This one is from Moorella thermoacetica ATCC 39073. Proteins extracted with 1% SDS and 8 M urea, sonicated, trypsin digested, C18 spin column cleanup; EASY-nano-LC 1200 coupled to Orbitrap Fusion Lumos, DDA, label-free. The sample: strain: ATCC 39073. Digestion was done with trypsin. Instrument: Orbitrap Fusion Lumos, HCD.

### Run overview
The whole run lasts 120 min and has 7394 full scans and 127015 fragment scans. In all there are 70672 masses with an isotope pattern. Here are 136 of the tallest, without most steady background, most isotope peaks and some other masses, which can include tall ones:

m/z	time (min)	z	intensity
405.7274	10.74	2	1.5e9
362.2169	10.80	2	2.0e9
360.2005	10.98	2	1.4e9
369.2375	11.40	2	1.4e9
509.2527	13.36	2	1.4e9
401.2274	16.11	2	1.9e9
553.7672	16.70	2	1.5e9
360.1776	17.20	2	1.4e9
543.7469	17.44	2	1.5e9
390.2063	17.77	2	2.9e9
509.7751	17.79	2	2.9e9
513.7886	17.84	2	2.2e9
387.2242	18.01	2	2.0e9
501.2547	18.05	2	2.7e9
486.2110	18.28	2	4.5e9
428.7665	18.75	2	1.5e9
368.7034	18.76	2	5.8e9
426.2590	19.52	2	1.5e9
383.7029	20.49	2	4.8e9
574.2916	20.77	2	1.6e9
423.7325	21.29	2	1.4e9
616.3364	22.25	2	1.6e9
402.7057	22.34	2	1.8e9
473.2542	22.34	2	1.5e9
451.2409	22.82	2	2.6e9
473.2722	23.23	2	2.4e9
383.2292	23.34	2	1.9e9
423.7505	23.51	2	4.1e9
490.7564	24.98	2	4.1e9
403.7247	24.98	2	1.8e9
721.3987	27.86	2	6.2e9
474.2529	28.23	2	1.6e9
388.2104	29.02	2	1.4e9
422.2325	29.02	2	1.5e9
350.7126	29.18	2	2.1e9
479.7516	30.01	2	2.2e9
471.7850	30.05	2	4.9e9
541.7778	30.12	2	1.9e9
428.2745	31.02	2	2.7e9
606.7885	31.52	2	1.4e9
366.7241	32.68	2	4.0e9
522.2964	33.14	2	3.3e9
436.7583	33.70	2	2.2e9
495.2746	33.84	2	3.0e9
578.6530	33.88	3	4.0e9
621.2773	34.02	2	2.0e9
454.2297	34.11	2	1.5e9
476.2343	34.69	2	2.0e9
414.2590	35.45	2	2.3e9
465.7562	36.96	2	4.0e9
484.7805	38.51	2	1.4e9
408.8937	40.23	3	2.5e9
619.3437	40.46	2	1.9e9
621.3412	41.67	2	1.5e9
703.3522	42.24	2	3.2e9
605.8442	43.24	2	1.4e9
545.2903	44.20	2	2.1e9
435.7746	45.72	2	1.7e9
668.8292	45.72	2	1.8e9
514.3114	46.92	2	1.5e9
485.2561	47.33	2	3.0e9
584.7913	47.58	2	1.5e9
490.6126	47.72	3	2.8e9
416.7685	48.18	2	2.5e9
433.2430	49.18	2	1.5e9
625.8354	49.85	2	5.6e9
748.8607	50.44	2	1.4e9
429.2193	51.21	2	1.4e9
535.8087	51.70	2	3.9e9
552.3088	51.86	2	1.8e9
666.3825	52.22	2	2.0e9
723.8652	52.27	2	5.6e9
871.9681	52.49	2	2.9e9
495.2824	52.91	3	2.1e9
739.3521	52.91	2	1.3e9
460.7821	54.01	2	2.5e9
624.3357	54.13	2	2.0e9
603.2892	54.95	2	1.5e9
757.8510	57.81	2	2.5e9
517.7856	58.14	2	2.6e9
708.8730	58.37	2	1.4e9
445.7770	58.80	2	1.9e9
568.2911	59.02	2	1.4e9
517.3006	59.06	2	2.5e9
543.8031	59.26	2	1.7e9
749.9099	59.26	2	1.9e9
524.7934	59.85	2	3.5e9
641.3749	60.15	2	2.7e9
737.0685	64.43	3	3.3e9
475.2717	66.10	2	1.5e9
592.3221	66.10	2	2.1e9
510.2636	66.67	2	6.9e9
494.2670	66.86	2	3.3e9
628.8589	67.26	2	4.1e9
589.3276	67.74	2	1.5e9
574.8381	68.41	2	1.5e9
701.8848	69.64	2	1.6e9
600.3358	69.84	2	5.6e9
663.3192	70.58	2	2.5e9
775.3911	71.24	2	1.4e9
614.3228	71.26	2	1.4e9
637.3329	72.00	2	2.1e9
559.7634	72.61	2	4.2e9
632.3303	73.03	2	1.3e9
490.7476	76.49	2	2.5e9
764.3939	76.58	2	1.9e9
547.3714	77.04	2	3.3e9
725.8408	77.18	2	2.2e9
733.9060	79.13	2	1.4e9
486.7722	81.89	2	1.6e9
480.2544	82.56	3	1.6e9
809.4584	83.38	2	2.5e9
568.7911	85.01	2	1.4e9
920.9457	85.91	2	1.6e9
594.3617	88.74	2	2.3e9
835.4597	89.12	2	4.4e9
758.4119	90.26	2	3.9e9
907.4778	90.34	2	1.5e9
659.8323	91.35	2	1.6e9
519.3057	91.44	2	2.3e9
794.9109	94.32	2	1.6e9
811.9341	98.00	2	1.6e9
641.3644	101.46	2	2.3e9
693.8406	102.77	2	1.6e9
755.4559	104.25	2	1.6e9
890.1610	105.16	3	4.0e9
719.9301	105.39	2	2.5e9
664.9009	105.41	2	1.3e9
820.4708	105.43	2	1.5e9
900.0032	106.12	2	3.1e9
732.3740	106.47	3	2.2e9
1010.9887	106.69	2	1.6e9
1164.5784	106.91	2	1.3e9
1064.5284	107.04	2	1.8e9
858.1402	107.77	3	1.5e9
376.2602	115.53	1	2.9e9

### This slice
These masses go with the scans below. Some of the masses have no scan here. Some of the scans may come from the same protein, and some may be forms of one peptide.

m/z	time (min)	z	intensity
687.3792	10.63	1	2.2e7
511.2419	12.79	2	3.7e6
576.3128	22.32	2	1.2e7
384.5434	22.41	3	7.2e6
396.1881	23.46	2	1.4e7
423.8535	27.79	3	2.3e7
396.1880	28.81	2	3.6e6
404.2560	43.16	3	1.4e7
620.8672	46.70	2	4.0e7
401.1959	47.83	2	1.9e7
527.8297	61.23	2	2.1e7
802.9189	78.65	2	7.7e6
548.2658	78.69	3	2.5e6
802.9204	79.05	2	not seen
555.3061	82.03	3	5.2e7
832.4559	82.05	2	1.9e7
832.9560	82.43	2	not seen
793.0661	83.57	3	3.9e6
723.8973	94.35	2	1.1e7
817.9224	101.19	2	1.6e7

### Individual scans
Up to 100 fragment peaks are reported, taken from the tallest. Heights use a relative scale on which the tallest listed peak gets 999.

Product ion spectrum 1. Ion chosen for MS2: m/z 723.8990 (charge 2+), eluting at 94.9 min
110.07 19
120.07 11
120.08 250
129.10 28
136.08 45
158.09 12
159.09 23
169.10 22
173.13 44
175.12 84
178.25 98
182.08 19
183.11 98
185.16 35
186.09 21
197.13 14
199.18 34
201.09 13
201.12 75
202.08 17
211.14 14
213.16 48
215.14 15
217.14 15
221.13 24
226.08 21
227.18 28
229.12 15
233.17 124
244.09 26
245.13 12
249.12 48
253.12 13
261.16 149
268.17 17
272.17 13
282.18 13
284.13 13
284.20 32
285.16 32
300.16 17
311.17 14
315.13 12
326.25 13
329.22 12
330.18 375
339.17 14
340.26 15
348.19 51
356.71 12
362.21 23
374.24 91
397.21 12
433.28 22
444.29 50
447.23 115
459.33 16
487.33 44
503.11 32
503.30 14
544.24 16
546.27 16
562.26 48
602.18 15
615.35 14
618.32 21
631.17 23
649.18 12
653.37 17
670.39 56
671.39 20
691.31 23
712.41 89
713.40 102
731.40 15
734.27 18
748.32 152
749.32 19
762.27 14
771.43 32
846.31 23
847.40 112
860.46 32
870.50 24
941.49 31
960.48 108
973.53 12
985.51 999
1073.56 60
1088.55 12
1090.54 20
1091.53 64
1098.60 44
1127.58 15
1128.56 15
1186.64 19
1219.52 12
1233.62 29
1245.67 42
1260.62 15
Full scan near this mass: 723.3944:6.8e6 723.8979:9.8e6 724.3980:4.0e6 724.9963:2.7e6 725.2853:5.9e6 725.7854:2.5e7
Leading candidate: LFIILVGEN(deam)GGASR
Estimated confidence: 99%
Source protein: LUD domain-containing protein (Moth_2306, Q2RG46)
Ions assigned:
| m/z | ion |
|---|---|
| 175.12 | y1+ |
| 447.23 | y5+ |
| 562.26 | y6+ |
| 691.31 | y7+ |
| 748.32 | y8+ |
| 960.48 | y10+ |
| 1073.56 | y11+ |
| 1186.64 | y12+ |
| 261.16 | b2+ |
| 374.24 | b3+ |
| 487.33 | b4+ |
| 158.09 | y1-NH3+ |
| 245.13 | y2-NH3+ |
| 544.24 | y6-H2O+ |
| 233.17 | a2+ |
| 459.33 | a4+ |
| 186.09 | GGA internal |
| 326.25 | ILV internal |
| 340.26 | IIL internal |
| 120.08 | imm F |

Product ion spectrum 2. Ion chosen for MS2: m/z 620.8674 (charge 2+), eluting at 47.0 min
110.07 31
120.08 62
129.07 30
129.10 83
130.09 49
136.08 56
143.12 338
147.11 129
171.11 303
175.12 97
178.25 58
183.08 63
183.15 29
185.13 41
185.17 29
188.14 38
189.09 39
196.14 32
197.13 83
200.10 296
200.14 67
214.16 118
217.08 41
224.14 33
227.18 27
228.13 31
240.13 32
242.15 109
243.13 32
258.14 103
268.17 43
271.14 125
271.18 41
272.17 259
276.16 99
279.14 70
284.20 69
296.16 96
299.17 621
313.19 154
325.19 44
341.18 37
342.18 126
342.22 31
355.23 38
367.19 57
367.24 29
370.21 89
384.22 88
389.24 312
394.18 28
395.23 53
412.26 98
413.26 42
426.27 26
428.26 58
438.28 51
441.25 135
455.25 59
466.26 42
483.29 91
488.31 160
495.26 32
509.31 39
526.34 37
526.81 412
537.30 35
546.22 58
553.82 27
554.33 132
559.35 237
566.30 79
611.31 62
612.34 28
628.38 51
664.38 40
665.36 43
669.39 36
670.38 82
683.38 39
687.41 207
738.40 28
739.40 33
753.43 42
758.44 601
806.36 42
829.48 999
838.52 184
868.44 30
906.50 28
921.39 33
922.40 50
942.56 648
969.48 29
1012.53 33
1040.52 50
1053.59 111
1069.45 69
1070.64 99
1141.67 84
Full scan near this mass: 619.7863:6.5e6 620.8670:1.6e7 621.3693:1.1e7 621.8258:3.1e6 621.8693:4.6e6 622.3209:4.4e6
Leading candidate: VAQLAAQAVLEK
Estimated confidence: 99%
Source protein: Ribosomal silencing factor RsfS (rsfS, Q2RKZ2)
Ions assigned:
| m/z | ion |
|---|---|
| 147.11 | y1+ |
| 276.16 | y2+ |
| 389.24 | y3+ |
| 488.31 | y4+ |
| 559.35 | y5+ |
| 687.41 | y6+ |
| 758.44 | y7+ |
| 829.48 | y8+ |
| 942.56 | y9+ |
| 1141.67 | y11+ |
| 171.11 | b2+ |
| 299.17 | b3+ |
| 412.26 | b4+ |
| 483.29 | b5+ |
| 554.33 | b6+ |
| 753.43 | b8+ |
| 129.10 | y1-H2O+ |
| 130.09 | y1-NH3+ |
| 258.14 | y2-H2O+ |
| 669.39 | y6-H2O+ |
| 670.38 | y6-NH3+ |
| 1053.59 | y10-NH3+ |
| 526.81 | y10-H2O++ |
| 395.23 | b4-NH3+ |
| 466.26 | b5-NH3+ |
| 537.30 | b6-NH3+ |
| 664.38 | b7-H2O+ |
| 665.36 | b7-NH3+ |
| 143.12 | a2+ |
| 271.18 | a3+ |
| 526.34 | a6+ |
| 185.13 | LA internal |
| 200.10 | AQ internal |
| 214.16 | QL-CO internal |
| 242.15 | QL internal |
| 243.13 | LE internal |
| 271.14 | AAQ internal |
| 284.20 | AVL internal |
| 313.19 | AQL internal |
| 342.18 | AAQA internal |
| 370.21 | AQAV internal |

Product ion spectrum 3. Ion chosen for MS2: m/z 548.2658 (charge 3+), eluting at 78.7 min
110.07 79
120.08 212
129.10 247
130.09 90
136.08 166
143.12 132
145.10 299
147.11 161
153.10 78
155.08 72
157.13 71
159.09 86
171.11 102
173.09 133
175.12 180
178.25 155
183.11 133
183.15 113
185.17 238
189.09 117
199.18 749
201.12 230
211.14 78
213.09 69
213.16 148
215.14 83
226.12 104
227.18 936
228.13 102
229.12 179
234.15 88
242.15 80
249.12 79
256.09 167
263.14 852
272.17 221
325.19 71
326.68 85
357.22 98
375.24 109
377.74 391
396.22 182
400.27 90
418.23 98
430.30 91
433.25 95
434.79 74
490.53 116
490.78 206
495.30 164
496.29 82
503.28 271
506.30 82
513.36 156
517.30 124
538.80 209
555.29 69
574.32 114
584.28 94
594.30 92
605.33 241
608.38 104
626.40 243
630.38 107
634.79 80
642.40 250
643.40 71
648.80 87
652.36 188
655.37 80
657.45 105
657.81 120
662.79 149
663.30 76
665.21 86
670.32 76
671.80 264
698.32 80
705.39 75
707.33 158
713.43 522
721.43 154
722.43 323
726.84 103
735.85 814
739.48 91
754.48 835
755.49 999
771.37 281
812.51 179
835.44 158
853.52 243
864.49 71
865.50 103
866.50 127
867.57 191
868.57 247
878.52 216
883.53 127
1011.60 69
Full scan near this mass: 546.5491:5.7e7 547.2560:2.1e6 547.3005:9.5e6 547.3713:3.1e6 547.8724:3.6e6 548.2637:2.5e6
Leading candidate: TAGVEAALAGAGFNVEK with a potassium ion in place of a proton (+37.956 Da) (unlocalised)
Estimated confidence: 90%
Source protein: LUD domain-containing protein (Moth_2306, Q2RG46)
Ions assigned:
| m/z | ion |
|---|---|
| 147.11 | y1+ |
| 503.28 | y10++ |
| 538.80 | y11++ |
| 574.32 | y12++ |
| 657.81 | y13++ |
| 707.33 | y14++ |
| 735.85 | y15++ |
| 771.37 | y16++ |
| 173.09 | b2+ |
| 129.10 | y1-H2O+ |
| 130.09 | y1-NH3+ |
| 357.22 | y3-H2O+ |
| 648.80 | y13-H2O++ |
| 726.84 | y15-H2O++ |
| 155.08 | b2-H2O+ |
| 145.10 | a2+ |
| 120.08 | imm F |

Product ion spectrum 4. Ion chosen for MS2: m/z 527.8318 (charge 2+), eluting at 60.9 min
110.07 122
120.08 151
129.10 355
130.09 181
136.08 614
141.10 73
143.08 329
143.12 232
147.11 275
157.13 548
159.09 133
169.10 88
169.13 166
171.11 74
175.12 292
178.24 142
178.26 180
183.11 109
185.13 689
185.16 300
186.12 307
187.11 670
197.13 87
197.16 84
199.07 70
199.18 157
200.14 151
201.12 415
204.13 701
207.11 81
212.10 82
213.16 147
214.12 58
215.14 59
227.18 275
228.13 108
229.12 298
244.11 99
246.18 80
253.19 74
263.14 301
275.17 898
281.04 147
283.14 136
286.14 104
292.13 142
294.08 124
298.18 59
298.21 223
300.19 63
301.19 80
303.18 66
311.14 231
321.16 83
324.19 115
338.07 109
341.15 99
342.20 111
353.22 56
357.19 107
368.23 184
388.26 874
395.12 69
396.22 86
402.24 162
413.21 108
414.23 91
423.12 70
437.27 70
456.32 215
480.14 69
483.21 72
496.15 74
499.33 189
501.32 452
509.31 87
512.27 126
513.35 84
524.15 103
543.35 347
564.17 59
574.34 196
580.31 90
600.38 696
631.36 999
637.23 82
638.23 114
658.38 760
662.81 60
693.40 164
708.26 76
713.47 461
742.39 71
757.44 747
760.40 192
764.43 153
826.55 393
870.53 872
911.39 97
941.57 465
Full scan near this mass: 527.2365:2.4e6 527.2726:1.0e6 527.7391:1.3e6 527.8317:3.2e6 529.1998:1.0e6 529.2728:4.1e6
Leading candidate: IALVDSPLVK
Estimated confidence: 99%
Source protein: LUD domain-containing protein (Moth_2306, Q2RG46)
Ions assigned:
| m/z | ion |
|---|---|
| 147.11 | y1+ |
| 246.18 | y2+ |
| 456.32 | y4+ |
| 543.35 | y5+ |
| 658.38 | y6+ |
| 757.44 | y7+ |
| 870.53 | y8+ |
| 941.57 | y9+ |
| 185.13 | b2+ |
| 298.21 | b3+ |
| 129.10 | y1-H2O+ |
| 130.09 | y1-NH3+ |
| 157.13 | a2+ |
| 298.18 | SPL internal |
| 413.21 | DSPL internal |
Another precursor seems to contribute: AGYALELYR [z=2] - y1+ 175.12, b3+ 292.13, y4+ 580.31, y5+ 693.40, y6+ 764.43

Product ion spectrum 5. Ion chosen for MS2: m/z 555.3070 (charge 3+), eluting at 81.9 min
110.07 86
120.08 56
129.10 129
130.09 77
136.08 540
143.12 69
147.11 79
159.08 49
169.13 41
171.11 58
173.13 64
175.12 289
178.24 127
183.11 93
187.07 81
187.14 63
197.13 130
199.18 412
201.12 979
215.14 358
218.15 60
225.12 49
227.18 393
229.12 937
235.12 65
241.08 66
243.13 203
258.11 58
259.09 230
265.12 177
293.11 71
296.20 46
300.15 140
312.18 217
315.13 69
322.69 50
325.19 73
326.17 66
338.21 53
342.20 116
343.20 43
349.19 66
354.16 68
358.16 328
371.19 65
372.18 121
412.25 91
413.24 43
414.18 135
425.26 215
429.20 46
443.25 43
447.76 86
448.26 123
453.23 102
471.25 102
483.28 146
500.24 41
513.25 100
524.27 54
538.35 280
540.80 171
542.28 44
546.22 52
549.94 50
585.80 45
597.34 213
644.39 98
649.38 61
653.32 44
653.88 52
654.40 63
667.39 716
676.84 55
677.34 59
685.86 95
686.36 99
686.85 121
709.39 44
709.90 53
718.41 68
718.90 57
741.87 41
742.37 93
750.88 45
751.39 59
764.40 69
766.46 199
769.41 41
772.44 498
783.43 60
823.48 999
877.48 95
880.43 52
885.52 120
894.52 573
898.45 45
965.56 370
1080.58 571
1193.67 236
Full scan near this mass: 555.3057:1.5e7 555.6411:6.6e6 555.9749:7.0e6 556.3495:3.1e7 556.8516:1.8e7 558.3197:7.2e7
Leading candidate: VEEILDAAGVELLHR
Estimated confidence: 99%
Source protein: Ribosomal silencing factor RsfS (rsfS, Q2RKZ2)
Ions assigned:
| m/z | ion |
|---|---|
| 175.12 | y1+ |
| 312.18 | y2+ |
| 425.26 | y3+ |
| 538.35 | y4+ |
| 667.39 | y5+ |
| 766.46 | y6+ |
| 823.48 | y7+ |
| 412.25 | y7++ |
| 894.52 | y8+ |
| 447.76 | y8++ |
| 965.56 | y9+ |
| 483.28 | y9++ |
| 1080.58 | y10+ |
| 540.80 | y10++ |
| 1193.67 | y11+ |
| 597.34 | y11++ |
| 653.88 | y12++ |
| 229.12 | b2+ |
| 358.16 | b3+ |
| 471.25 | b4+ |
| 898.45 | b9+ |
| 649.38 | y5-H2O+ |
| 709.39 | y13-H2O++ |
| 453.23 | b4-H2O+ |
| 201.12 | a2+ |
| 443.25 | a4+ |
| 159.08 | DA-CO internal |
| 187.07 | DA internal |
| 199.18 | IL-CO internal |
| 215.14 | EI-CO internal |
| 225.12 | EI-H2O internal |
| 227.18 | IL internal |
| 241.08 | EE-H2O internal |
| 243.13 | EI internal |
| 258.11 | DAA internal |
| 259.09 | EE internal |
| 300.15 | LDA internal |
| 315.13 | DAAG internal |
| 342.20 | ILD internal |
| 354.16 | EEI-H2O internal |
| 371.19 | LDAA internal |
| 372.18 | EEI internal |
| 413.24 | ILDA internal |
| 110.07 | imm H |
| 709.90 | y13-H2O++ iso1 |

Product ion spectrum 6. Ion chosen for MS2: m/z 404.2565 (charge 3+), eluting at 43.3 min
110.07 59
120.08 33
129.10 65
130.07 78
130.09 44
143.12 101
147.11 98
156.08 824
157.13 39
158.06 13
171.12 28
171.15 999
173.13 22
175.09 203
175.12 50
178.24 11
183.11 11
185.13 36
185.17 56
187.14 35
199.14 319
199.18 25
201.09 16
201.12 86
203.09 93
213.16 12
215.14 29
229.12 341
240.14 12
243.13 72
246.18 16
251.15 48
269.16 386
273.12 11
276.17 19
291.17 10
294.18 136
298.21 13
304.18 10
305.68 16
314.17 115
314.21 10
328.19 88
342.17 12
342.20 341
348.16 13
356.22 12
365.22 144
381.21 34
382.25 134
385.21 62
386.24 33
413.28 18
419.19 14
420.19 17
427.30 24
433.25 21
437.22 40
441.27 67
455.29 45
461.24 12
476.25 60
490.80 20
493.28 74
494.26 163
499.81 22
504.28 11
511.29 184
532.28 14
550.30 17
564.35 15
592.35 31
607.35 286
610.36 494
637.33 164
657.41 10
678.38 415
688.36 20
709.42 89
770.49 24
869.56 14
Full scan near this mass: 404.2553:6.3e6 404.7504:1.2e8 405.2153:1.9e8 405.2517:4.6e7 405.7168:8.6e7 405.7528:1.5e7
Leading candidate: LVEVLRPLGSK
Estimated confidence: 90%
Source protein: LUD domain-containing protein (Moth_2306, Q2RG46)
Ions assigned:
| m/z | ion |
|---|---|
| 147.11 | y1+ |
| 291.17 | y3+ |
| 657.41 | y6+ |
| 770.49 | y7+ |
| 869.56 | y8+ |
| 499.81 | y9++ |
| 213.16 | b2+ |
| 342.20 | b3+ |
| 441.27 | b4+ |
| 129.10 | y1-H2O+ |
| 130.09 | y1-NH3+ |
| 386.24 | y4-H2O+ |
| 490.80 | y9-H2O++ |
| 185.17 | a2+ |
| 314.21 | a3+ |
| 413.28 | a4+ |
Another precursor seems to contribute: VVVEIIH [z=2] - y1+ 156.08, b2+ 199.14, y2+ 269.16, b3+ 298.21, y3+ 382.25, y4+ 511.29, y5+ 610.36, y6+ 709.42

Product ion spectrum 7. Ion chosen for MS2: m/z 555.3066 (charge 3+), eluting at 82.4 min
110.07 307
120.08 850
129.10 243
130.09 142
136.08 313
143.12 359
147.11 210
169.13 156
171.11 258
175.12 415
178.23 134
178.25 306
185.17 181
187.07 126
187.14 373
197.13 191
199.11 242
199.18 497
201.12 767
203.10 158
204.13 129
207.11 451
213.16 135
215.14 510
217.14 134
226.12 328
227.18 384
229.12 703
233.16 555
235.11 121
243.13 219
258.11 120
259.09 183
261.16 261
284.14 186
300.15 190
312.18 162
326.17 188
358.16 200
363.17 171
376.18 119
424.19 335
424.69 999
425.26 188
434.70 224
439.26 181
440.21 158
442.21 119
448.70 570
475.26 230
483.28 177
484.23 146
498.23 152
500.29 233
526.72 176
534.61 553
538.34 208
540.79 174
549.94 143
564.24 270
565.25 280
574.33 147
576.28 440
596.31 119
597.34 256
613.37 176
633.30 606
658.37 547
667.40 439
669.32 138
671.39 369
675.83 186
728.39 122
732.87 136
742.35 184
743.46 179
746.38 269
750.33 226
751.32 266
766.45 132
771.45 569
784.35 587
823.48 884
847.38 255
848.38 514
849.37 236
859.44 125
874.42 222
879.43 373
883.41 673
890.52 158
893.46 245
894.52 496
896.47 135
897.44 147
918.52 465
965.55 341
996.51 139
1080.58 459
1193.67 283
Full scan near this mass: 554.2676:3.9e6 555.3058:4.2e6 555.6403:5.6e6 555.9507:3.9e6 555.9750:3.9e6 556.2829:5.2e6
Same precursor as scan 5. Recurring here: scan 5's y7+, y8+, y9+, y9++, y10+, y10++, y11+ and y11++.
Leading candidate: VEEILDAAGVELLHR
Estimated confidence: 99%
Source protein: Ribosomal silencing factor RsfS (rsfS, Q2RKZ2)
Ions assigned:
| m/z | ion |
|---|---|
| 175.12 | y1+ |
| 312.18 | y2+ |
| 425.26 | y3+ |
| 538.34 | y4+ |
| 667.40 | y5+ |
| 766.45 | y6+ |
| 823.48 | y7+ |
| 894.52 | y8+ |
| 965.55 | y9+ |
| 483.28 | y9++ |
| 1080.58 | y10+ |
| 540.79 | y10++ |
| 1193.67 | y11+ |
| 597.34 | y11++ |
| 229.12 | b2+ |
| 358.16 | b3+ |
| 201.12 | a2+ |
| 258.11 | DAA internal |
| 300.15 | LDA internal |
| 110.07 | imm H |

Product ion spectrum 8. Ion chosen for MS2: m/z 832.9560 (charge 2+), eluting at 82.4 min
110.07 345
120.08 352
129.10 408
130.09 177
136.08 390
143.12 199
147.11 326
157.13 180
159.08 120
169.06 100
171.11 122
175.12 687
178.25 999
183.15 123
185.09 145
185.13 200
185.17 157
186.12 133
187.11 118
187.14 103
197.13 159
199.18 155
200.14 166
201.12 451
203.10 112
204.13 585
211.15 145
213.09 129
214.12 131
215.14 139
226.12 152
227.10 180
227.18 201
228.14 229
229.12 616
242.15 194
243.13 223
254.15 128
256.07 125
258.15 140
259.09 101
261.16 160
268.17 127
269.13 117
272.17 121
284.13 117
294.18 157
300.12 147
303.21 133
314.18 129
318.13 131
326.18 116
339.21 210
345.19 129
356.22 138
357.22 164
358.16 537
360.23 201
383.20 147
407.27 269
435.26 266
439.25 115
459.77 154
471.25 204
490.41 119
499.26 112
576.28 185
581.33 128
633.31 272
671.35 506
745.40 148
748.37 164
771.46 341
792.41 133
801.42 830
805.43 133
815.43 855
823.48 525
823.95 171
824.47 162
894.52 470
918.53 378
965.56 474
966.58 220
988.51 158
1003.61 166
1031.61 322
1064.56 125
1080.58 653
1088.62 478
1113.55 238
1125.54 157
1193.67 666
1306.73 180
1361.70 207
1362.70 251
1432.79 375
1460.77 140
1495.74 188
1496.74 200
Leading candidate: VEEILDAAGVELLHR at M+1
Estimated confidence: 99%
Source protein: Ribosomal silencing factor RsfS (rsfS, Q2RKZ2)
Ions assigned:
| m/z | ion |
|---|---|
| 175.12 | y1+ |
| 823.48 | y7+ |
| 894.52 | y8+ |
| 965.56 | y9+ |
| 1080.58 | y10+ |
| 1193.67 | y11+ |
| 229.12 | b2+ |
| 358.16 | b3+ |
| 471.25 | b4+ |
| 745.40 | b14++ |
| 439.25 | y8-NH3++ |
| 201.12 | a2+ |
| 823.95 | parent-NH3++ |
| 228.14 | AGV internal |
| 110.07 | imm H |

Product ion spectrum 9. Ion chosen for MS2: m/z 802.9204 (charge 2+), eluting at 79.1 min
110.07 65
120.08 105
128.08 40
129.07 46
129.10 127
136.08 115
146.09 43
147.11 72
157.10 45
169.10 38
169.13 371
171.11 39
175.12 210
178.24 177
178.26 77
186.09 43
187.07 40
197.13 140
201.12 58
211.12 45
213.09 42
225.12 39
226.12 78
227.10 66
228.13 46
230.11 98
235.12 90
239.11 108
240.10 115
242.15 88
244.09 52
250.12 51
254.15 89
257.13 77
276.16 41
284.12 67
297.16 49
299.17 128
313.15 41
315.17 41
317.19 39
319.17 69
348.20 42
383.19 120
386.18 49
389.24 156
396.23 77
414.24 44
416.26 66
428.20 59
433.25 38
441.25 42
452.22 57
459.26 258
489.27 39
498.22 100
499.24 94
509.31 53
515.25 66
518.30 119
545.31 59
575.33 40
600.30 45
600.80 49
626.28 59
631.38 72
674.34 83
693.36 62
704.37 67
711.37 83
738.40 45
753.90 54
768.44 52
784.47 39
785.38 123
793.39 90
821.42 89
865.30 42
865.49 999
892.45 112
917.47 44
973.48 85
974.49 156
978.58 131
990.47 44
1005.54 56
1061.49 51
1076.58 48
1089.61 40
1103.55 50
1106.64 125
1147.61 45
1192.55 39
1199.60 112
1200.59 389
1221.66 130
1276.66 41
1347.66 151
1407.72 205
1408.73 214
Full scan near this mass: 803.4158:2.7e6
Leading candidate: TAGVEAALAGAGFNVEK
Estimated confidence: 90%
Source protein: LUD domain-containing protein (Moth_2306, Q2RG46)
Ions assigned:
| m/z | ion |
|---|---|
| 147.11 | y1+ |
| 276.16 | y2+ |
| 489.27 | y4+ |
| 693.36 | y6+ |
| 821.42 | y8+ |
| 892.45 | y9+ |
| 1005.54 | y10+ |
| 1076.58 | y11+ |
| 1147.61 | y12+ |
| 1276.66 | y13+ |
| 230.11 | b3+ |
| 600.30 | b7+ |
| 129.10 | y1-H2O+ |
| 120.08 | imm F |

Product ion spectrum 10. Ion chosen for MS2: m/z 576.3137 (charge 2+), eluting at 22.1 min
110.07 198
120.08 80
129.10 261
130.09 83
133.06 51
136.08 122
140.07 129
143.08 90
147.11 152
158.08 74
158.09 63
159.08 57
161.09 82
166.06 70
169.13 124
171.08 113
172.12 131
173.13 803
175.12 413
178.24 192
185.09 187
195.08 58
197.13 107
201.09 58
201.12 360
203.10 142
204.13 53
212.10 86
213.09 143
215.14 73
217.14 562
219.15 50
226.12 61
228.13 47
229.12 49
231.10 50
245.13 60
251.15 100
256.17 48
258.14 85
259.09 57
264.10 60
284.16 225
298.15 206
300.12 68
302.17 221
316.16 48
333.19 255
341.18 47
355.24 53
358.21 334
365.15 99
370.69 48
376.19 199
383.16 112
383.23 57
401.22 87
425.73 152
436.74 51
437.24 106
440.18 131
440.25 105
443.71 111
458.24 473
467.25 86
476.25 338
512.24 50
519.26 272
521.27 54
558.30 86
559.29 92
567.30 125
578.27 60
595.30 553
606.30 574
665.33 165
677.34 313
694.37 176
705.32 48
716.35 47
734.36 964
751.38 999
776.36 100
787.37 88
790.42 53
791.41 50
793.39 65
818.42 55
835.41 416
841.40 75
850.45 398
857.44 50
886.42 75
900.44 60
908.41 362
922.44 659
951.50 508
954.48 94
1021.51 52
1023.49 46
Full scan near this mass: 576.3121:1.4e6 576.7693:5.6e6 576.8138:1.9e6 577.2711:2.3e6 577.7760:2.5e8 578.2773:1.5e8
Leading candidate: SLTVGVHGPER
Estimated confidence: 99%
Source protein: LUD domain-containing protein (Moth_2306, Q2RG46)
Ions assigned:
| m/z | ion |
|---|---|
| 175.12 | y1+ |
| 401.22 | y3+ |
| 458.24 | y4+ |
| 595.30 | y5+ |
| 298.15 | y5++ |
| 694.37 | y6+ |
| 751.38 | y7+ |
| 376.19 | y7++ |
| 850.45 | y8+ |
| 425.73 | y8++ |
| 951.50 | y9+ |
| 476.25 | y9++ |
| 201.12 | b2+ |
| 302.17 | b3+ |
| 158.09 | y1-NH3+ |
| 578.27 | y5-NH3+ |
| 677.34 | y6-NH3+ |
| 734.36 | y7-NH3+ |
| 467.25 | y9-H2O++ |
| 284.16 | b3-H2O+ |
| 383.23 | b4-H2O+ |
| 440.25 | b5-H2O+ |
| 173.13 | a2+ |
| 567.30 | parent-H2O++ |
| 197.13 | LT-H2O internal |
| 215.14 | LT internal |
| 256.17 | VGV internal |
| 258.14 | TVG internal |
| 110.07 | imm H |
Another precursor seems to contribute: ETSTGASWGTR [z=2] - b2+ 231.10, y3+ 333.19, y4+ 519.26, y5+ 606.30, y8+ 835.41, y9+ 922.44, y10+ 1023.49

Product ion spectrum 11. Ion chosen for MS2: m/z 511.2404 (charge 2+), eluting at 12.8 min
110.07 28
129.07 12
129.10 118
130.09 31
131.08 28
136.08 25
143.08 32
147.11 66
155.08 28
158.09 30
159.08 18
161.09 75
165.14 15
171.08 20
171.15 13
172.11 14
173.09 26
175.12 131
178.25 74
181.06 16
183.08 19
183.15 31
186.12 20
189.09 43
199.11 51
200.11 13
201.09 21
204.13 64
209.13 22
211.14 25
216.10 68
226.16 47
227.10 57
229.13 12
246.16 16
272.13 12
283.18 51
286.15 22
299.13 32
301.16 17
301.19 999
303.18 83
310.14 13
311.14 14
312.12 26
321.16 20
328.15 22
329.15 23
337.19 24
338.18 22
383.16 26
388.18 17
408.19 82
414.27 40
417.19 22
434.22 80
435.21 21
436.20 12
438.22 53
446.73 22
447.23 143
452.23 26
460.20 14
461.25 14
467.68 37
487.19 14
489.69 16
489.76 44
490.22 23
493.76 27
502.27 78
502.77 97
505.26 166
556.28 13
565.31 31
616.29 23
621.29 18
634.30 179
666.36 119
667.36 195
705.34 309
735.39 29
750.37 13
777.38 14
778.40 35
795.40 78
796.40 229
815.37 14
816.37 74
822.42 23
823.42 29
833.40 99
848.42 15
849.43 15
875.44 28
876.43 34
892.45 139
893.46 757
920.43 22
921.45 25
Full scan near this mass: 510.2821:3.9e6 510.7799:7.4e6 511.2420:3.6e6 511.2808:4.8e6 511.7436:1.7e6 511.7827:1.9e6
Leading candidate: TSQAEAMGAR
Estimated confidence: 99%
Source protein: LUD domain-containing protein (Moth_2306, Q2RG46)
Ions assigned:
| m/z | ion |
|---|---|
| 175.12 | y1+ |
| 246.16 | y2+ |
| 303.18 | y3+ |
| 434.22 | y4+ |
| 505.26 | y5+ |
| 634.30 | y6+ |
| 705.34 | y7+ |
| 833.40 | y8+ |
| 920.43 | y9+ |
| 189.09 | b2+ |
| 388.18 | b4+ |
| 158.09 | y1-NH3+ |
| 229.13 | y2-NH3+ |
| 286.15 | y3-NH3+ |
| 616.29 | y6-H2O+ |
| 816.37 | y8-NH3+ |
| 408.19 | y8-H2O++ |
| 171.08 | b2-H2O+ |
| 299.13 | b3-H2O+ |
| 161.09 | a2+ |
| 272.13 | AEA internal |

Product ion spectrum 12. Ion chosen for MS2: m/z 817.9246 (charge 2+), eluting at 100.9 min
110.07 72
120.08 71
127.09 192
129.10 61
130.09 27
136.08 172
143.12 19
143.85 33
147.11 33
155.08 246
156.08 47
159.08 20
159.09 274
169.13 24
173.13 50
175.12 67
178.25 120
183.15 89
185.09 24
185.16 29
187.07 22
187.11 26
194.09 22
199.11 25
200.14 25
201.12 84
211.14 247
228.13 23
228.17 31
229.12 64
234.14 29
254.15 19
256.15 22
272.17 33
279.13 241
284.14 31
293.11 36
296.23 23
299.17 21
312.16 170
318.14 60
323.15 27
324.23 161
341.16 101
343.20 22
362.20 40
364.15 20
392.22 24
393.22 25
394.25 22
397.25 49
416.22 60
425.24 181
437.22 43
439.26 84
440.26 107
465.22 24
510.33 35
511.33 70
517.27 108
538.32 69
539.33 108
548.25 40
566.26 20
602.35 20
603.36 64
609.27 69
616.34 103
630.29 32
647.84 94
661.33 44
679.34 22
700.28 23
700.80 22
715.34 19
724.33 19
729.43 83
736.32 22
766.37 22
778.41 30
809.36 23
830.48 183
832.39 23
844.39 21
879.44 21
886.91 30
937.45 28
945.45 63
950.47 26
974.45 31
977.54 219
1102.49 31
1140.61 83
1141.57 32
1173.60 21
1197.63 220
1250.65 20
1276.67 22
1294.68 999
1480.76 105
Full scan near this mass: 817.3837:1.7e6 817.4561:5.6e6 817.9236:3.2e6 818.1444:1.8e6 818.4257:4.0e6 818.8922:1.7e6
Leading candidate: GPWPGYFTLVTGPSR
Estimated confidence: 99%
Source protein: LUD domain-containing protein (Moth_2306, Q2RG46)
Ions assigned:
| m/z | ion |
|---|---|
| 175.12 | y1+ |
| 416.22 | y4+ |
| 517.27 | y5+ |
| 616.34 | y6+ |
| 729.43 | y7+ |
| 830.48 | y8+ |
| 977.54 | y9+ |
| 1140.61 | y10+ |
| 1197.63 | y11+ |
| 1294.68 | y12+ |
| 647.84 | y12++ |
| 1480.76 | y13+ |
| 155.08 | b2+ |
| 341.16 | b3+ |
| 1276.67 | y12-H2O+ |
| 323.15 | b3-H2O+ |
| 127.09 | a2+ |
| 159.08 | TG internal |
| 173.13 | VT-CO internal |
| 185.09 | PS internal |
| 201.12 | VT internal |
| 256.15 | PW-CO internal |
| 284.14 | PW internal |
| 318.14 | PGY internal |
| 465.22 | PGYF internal |
| 566.26 | PGYFT internal |
| 679.34 | PGYFTL internal |
| 120.08 | imm F |
| 136.08 | imm Y |
| 159.09 | imm W |

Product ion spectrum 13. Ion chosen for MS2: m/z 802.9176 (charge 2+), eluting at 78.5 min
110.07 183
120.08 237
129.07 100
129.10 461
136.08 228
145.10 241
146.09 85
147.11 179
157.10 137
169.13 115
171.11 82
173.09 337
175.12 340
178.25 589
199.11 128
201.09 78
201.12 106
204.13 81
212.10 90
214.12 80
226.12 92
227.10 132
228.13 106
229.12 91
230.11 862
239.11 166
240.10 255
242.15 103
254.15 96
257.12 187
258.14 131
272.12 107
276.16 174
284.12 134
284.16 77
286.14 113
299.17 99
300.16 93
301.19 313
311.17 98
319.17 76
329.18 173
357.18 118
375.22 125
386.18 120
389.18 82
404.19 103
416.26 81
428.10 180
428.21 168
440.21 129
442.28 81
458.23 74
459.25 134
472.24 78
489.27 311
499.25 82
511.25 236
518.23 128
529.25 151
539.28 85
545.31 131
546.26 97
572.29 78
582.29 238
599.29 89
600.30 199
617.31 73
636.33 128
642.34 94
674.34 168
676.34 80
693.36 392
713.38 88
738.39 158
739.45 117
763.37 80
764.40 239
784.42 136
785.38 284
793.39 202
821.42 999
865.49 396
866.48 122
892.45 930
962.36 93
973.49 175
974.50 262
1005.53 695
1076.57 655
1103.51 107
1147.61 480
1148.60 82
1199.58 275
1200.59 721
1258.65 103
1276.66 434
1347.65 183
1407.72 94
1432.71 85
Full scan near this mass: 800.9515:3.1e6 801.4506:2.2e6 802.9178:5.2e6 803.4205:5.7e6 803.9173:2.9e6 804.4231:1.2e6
The same precursor as scan 9. Recurring here: scan 9's y4+, y6+, y8+, y9+, y10+, y11+, y12+ and y13+.
Leading candidate: TAGVEAALAGAGFNVEK
Estimated confidence: 99%
Source protein: LUD domain-containing protein (Moth_2306, Q2RG46)
Ions assigned:
| m/z | ion |
|---|---|
| 147.11 | y1+ |
| 276.16 | y2+ |
| 375.22 | y3+ |
| 489.27 | y4+ |
| 636.33 | y5+ |
| 693.36 | y6+ |
| 764.40 | y7+ |
| 821.42 | y8+ |
| 892.45 | y9+ |
| 1005.53 | y10+ |
| 1076.57 | y11+ |
| 1147.61 | y12+ |
| 1276.66 | y13+ |
| 173.09 | b2+ |
| 230.11 | b3+ |
| 329.18 | b4+ |
| 458.23 | b5+ |
| 600.30 | b7+ |
| 713.38 | b8+ |
| 784.42 | b9+ |
| 129.10 | y1-H2O+ |
| 258.14 | y2-H2O+ |
| 472.24 | y4-NH3+ |
| 676.34 | y6-NH3+ |
| 1258.65 | y13-H2O+ |
| 212.10 | b3-H2O+ |
| 311.17 | b4-H2O+ |
| 440.21 | b5-H2O+ |
| 511.25 | b6-H2O+ |
| 582.29 | b7-H2O+ |
| 145.10 | a2+ |
| 301.19 | a4+ |
| 129.07 | AG internal |
| 157.10 | GV internal |
| 201.09 | EA internal |
| 201.12 | VE-CO internal |
| 214.12 | NV internal |
| 228.13 | AGV internal |
| 229.12 | VE internal |
| 242.15 | LAG internal |
| 257.12 | AGAG internal |
| 272.12 | EAA internal |
| 286.14 | GVE internal |
| 300.16 | VEA internal |
| 357.18 | AGVE internal |
| 120.08 | imm F |

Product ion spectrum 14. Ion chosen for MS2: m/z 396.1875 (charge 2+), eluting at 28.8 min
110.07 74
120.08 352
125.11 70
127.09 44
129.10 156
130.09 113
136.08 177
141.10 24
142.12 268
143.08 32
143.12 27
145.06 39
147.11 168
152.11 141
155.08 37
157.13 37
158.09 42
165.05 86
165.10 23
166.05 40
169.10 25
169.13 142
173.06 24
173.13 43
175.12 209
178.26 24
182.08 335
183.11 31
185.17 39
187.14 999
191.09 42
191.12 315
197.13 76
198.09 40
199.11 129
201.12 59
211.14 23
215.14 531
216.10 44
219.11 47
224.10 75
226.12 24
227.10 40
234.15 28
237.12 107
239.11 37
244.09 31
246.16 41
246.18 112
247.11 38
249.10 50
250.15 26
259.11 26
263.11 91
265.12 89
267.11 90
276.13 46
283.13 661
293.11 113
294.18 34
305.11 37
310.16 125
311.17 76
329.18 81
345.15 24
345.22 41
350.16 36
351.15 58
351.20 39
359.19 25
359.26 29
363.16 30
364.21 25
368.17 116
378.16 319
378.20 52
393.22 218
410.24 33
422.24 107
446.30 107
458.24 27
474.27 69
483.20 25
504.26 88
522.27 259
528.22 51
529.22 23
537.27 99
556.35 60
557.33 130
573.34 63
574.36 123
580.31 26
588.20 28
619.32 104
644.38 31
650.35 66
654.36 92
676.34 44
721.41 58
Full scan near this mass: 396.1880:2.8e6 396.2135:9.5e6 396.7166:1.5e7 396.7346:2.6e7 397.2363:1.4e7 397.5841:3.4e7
Leading candidate: DGPEFAR
Estimated confidence: 99%
Source protein: LUD domain-containing protein (Moth_2306, Q2RG46)
Ions assigned:
| m/z | ion |
|---|---|
| 175.12 | y1+ |
| 246.16 | y2+ |
| 393.22 | y3+ |
| 522.27 | y4+ |
| 619.32 | y5+ |
| 310.16 | y5++ |
| 676.34 | y6+ |
| 173.06 | b2+ |
| 158.09 | y1-NH3+ |
| 504.26 | y4-H2O+ |
| 145.06 | a2+ |
| 120.08 | imm F |
Another precursor seems to contribute: AAIDAGFK [z=2] - b2+ 143.08, y1+ 147.11, y2+ 294.18, y3+ 351.20, y4+ 422.24, y5+ 537.27, y6+ 650.35

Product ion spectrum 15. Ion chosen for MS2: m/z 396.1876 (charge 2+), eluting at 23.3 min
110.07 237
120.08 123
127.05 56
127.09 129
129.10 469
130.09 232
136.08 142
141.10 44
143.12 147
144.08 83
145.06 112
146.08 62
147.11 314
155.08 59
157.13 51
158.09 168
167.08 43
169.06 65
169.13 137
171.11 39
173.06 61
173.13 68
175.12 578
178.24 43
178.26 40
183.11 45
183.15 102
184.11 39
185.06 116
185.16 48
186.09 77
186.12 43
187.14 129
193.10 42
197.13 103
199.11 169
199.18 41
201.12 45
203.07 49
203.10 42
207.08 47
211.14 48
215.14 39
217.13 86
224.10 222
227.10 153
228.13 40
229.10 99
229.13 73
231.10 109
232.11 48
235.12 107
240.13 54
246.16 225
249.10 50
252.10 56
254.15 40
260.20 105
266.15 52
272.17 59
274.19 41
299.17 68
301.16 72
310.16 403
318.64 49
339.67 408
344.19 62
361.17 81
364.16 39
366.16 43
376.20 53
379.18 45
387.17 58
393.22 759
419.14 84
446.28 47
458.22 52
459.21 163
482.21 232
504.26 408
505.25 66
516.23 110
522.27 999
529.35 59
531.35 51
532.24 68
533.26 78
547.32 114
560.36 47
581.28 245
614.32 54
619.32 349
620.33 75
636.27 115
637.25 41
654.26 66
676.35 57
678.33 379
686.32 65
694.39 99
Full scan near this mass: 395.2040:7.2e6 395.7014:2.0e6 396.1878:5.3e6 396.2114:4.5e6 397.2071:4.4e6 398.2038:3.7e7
The same precursor as scan 14, but 5 min earlier. The peaks in common include that scan's b2+, y1+, y2+, y3+, y4+, y5+ and y5++.
Leading candidate: DGPEFAR
Estimated confidence: 99%
Source protein: LUD domain-containing protein (Moth_2306, Q2RG46)
Ions assigned:
| m/z | ion |
|---|---|
| 175.12 | y1+ |
| 246.16 | y2+ |
| 393.22 | y3+ |
| 522.27 | y4+ |
| 619.32 | y5+ |
| 310.16 | y5++ |
| 173.06 | b2+ |
| 158.09 | y1-NH3+ |
| 229.13 | y2-NH3+ |
| 376.20 | y3-NH3+ |
| 504.26 | y4-H2O+ |
| 505.25 | y4-NH3+ |
| 301.16 | y5-H2O++ |
| 252.10 | b3-H2O+ |
| 145.06 | a2+ |
| 120.08 | imm F |

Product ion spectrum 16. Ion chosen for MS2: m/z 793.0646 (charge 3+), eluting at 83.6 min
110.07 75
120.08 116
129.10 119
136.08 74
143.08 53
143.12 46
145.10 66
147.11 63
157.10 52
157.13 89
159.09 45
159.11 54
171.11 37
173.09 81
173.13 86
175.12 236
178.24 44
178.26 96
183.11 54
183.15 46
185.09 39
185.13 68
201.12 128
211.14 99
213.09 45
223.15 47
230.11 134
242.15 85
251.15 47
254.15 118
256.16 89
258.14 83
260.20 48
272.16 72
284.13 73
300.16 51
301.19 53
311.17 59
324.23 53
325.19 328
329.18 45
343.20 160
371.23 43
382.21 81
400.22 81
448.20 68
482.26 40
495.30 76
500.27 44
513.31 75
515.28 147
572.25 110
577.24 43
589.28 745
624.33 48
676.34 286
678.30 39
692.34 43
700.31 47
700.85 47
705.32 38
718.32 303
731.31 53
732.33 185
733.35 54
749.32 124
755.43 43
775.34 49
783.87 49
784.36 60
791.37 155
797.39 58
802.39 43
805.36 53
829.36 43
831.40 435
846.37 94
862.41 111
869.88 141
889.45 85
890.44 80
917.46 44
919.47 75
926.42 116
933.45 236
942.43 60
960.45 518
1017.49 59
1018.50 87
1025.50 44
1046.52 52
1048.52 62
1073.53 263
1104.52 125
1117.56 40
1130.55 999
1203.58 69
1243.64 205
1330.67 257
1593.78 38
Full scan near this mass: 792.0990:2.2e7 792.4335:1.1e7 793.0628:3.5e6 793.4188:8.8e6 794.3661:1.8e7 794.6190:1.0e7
Compared with scan 9, the neutral mass is about 772.35 Da heavier. Recurring here: that scan's b3+. Shifted by that mass: that scan's y1+ to 919.47 (y8+ here), y2+ to 1048.52 (y9+ here), y8+ to 1593.78 (y15+ here).
Leading candidate: TAGVEAALAGAGFNVEKDGPEFAR
Estimated confidence: 90%
Source protein: LUD domain-containing protein (Moth_2306, Q2RG46)
Ions assigned:
| m/z | ion |
|---|---|
| 175.12 | y1+ |
| 676.34 | y6+ |
| 791.37 | y7+ |
| 919.47 | y8+ |
| 1048.52 | y9+ |
| 1593.78 | y15+ |
| 797.39 | y15++ |
| 889.45 | y17++ |
| 173.09 | b2+ |
| 230.11 | b3+ |
| 329.18 | b4+ |
| 1130.55 | y10-NH3+ |
| 311.17 | b4-H2O+ |
| 145.10 | a2+ |
| 301.19 | a4+ |
| 242.15 | LAG internal |
| 284.13 | GPE internal |
| 300.16 | VEA internal |
| 120.08 | imm F |
Another precursor seems to contribute: AAISLGLEIEPGMER [z=2] - b2+ 143.08, b3+ 256.16, b4+ 343.20, b6+ 513.31, y5+ 589.28, y6+ 718.32, b8+ 755.43, y7+ 831.40, y8+ 960.45, y9+ 1073.53, y11+ 1243.64, y12+ 1330.67

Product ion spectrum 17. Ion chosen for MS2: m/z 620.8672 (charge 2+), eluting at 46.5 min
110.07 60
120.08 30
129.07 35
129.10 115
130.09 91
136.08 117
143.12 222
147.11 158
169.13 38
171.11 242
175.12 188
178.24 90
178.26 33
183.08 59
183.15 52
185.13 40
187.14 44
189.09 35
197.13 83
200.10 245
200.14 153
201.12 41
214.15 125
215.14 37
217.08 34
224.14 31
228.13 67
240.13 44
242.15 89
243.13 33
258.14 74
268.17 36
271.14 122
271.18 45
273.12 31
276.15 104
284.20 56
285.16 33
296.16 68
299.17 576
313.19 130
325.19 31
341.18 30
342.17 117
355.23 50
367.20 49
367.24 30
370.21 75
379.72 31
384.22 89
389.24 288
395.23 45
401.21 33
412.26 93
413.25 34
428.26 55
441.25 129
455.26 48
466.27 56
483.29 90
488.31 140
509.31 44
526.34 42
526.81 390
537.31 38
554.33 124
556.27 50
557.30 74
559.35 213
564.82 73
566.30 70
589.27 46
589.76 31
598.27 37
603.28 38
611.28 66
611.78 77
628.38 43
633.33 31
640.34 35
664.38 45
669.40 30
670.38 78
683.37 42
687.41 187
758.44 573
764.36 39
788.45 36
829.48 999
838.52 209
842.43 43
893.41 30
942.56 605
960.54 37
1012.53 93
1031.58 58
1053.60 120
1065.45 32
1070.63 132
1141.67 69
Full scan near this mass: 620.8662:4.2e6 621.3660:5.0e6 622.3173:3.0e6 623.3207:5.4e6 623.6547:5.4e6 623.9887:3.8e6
Same precursor as scan 2 and at about the same time. The peaks in common include scan 2's y3+, y4+, y5+, y6+, y7+, y8+, y9+ and y11+.
Leading candidate: VAQLAAQAVLEK
Estimated confidence: 99%
Source protein: Ribosomal silencing factor RsfS (rsfS, Q2RKZ2)
Ions assigned:
| m/z | ion |
|---|---|
| 147.11 | y1+ |
| 276.15 | y2+ |
| 389.24 | y3+ |
| 488.31 | y4+ |
| 559.35 | y5+ |
| 687.41 | y6+ |
| 758.44 | y7+ |
| 379.72 | y7++ |
| 829.48 | y8+ |
| 942.56 | y9+ |
| 1070.63 | y10+ |
| 1141.67 | y11+ |
| 171.11 | b2+ |
| 299.17 | b3+ |
| 412.26 | b4+ |
| 483.29 | b5+ |
| 554.33 | b6+ |
| 129.10 | y1-H2O+ |
| 130.09 | y1-NH3+ |
| 258.14 | y2-H2O+ |
| 669.40 | y6-H2O+ |
| 670.38 | y6-NH3+ |
| 1053.60 | y10-NH3+ |
| 526.81 | y10-H2O++ |
| 395.23 | b4-NH3+ |
| 466.27 | b5-NH3+ |
| 537.31 | b6-NH3+ |
| 664.38 | b7-H2O+ |
| 143.12 | a2+ |
| 271.18 | a3+ |
| 526.34 | a6+ |
| 185.13 | LA internal |
| 200.10 | AQ internal |
| 214.15 | QL-CO internal |
| 215.14 | LE-CO internal |
| 242.15 | QL internal |
| 243.13 | LE internal |
| 271.14 | AAQ internal |
| 284.20 | AVL internal |
| 313.19 | AQL internal |
| 370.21 | AQAV internal |

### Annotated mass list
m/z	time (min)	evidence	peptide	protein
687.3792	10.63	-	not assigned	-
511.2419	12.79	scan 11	TSQAEAMGAR	LUD domain-containing protein (Q2RG46)
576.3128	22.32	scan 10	SLTVGVHGPER	LUD domain-containing protein (Q2RG46)
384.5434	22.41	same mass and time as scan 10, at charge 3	SLTVGVHGPER	LUD domain-containing protein (Q2RG46)
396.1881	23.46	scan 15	DGPEFAR	LUD domain-containing protein (Q2RG46)
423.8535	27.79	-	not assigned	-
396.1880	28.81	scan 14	DGPEFAR	LUD domain-containing protein (Q2RG46)
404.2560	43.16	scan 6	LVEVLRPLGSK	LUD domain-containing protein (Q2RG46)
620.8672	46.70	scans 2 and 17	VAQLAAQAVLEK	rsfS
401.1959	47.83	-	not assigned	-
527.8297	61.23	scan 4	IALVDSPLVK	LUD domain-containing protein (Q2RG46)
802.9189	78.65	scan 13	TAGVEAALAGAGFNVEK	LUD domain-containing protein (Q2RG46)
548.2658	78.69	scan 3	TAGVEAALAGAGFNVEK + a potassium ion in place of a proton (+37.956 Da) (site open)	LUD domain-containing protein (Q2RG46)
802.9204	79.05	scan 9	TAGVEAALAGAGFNVEK	LUD domain-containing protein (Q2RG46)
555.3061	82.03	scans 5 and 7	VEEILDAAGVELLHR	rsfS
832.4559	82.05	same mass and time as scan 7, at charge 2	VEEILDAAGVELLHR	rsfS
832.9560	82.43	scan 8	VEEILDAAGVELLHR at M+1	rsfS
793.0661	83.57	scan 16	TAGVEAALAGAGFNVEKDGPEFAR	LUD domain-containing protein (Q2RG46)
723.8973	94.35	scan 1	LFIILVGEN(deam)GGASR	LUD domain-containing protein (Q2RG46)
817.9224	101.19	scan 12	GPWPGYFTLVTGPSR	LUD domain-containing protein (Q2RG46)

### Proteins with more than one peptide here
- Scans 1, 3, 4, 6, 9, 10, 11, 12, 13, 14, 15 and 16: 9 peptides of LUD domain-containing protein (Moth_2306, Q2RG46). These scans cover residues 11-20, 34-78, 140-154 and 161-185 of its 187 residues.
- Scans 2, 5, 7, 8 and 17: 2 peptides of Ribosomal silencing factor RsfS (rsfS, Q2RKZ2). These scans cover residues 6-17 and 55-69 of its 115 residues.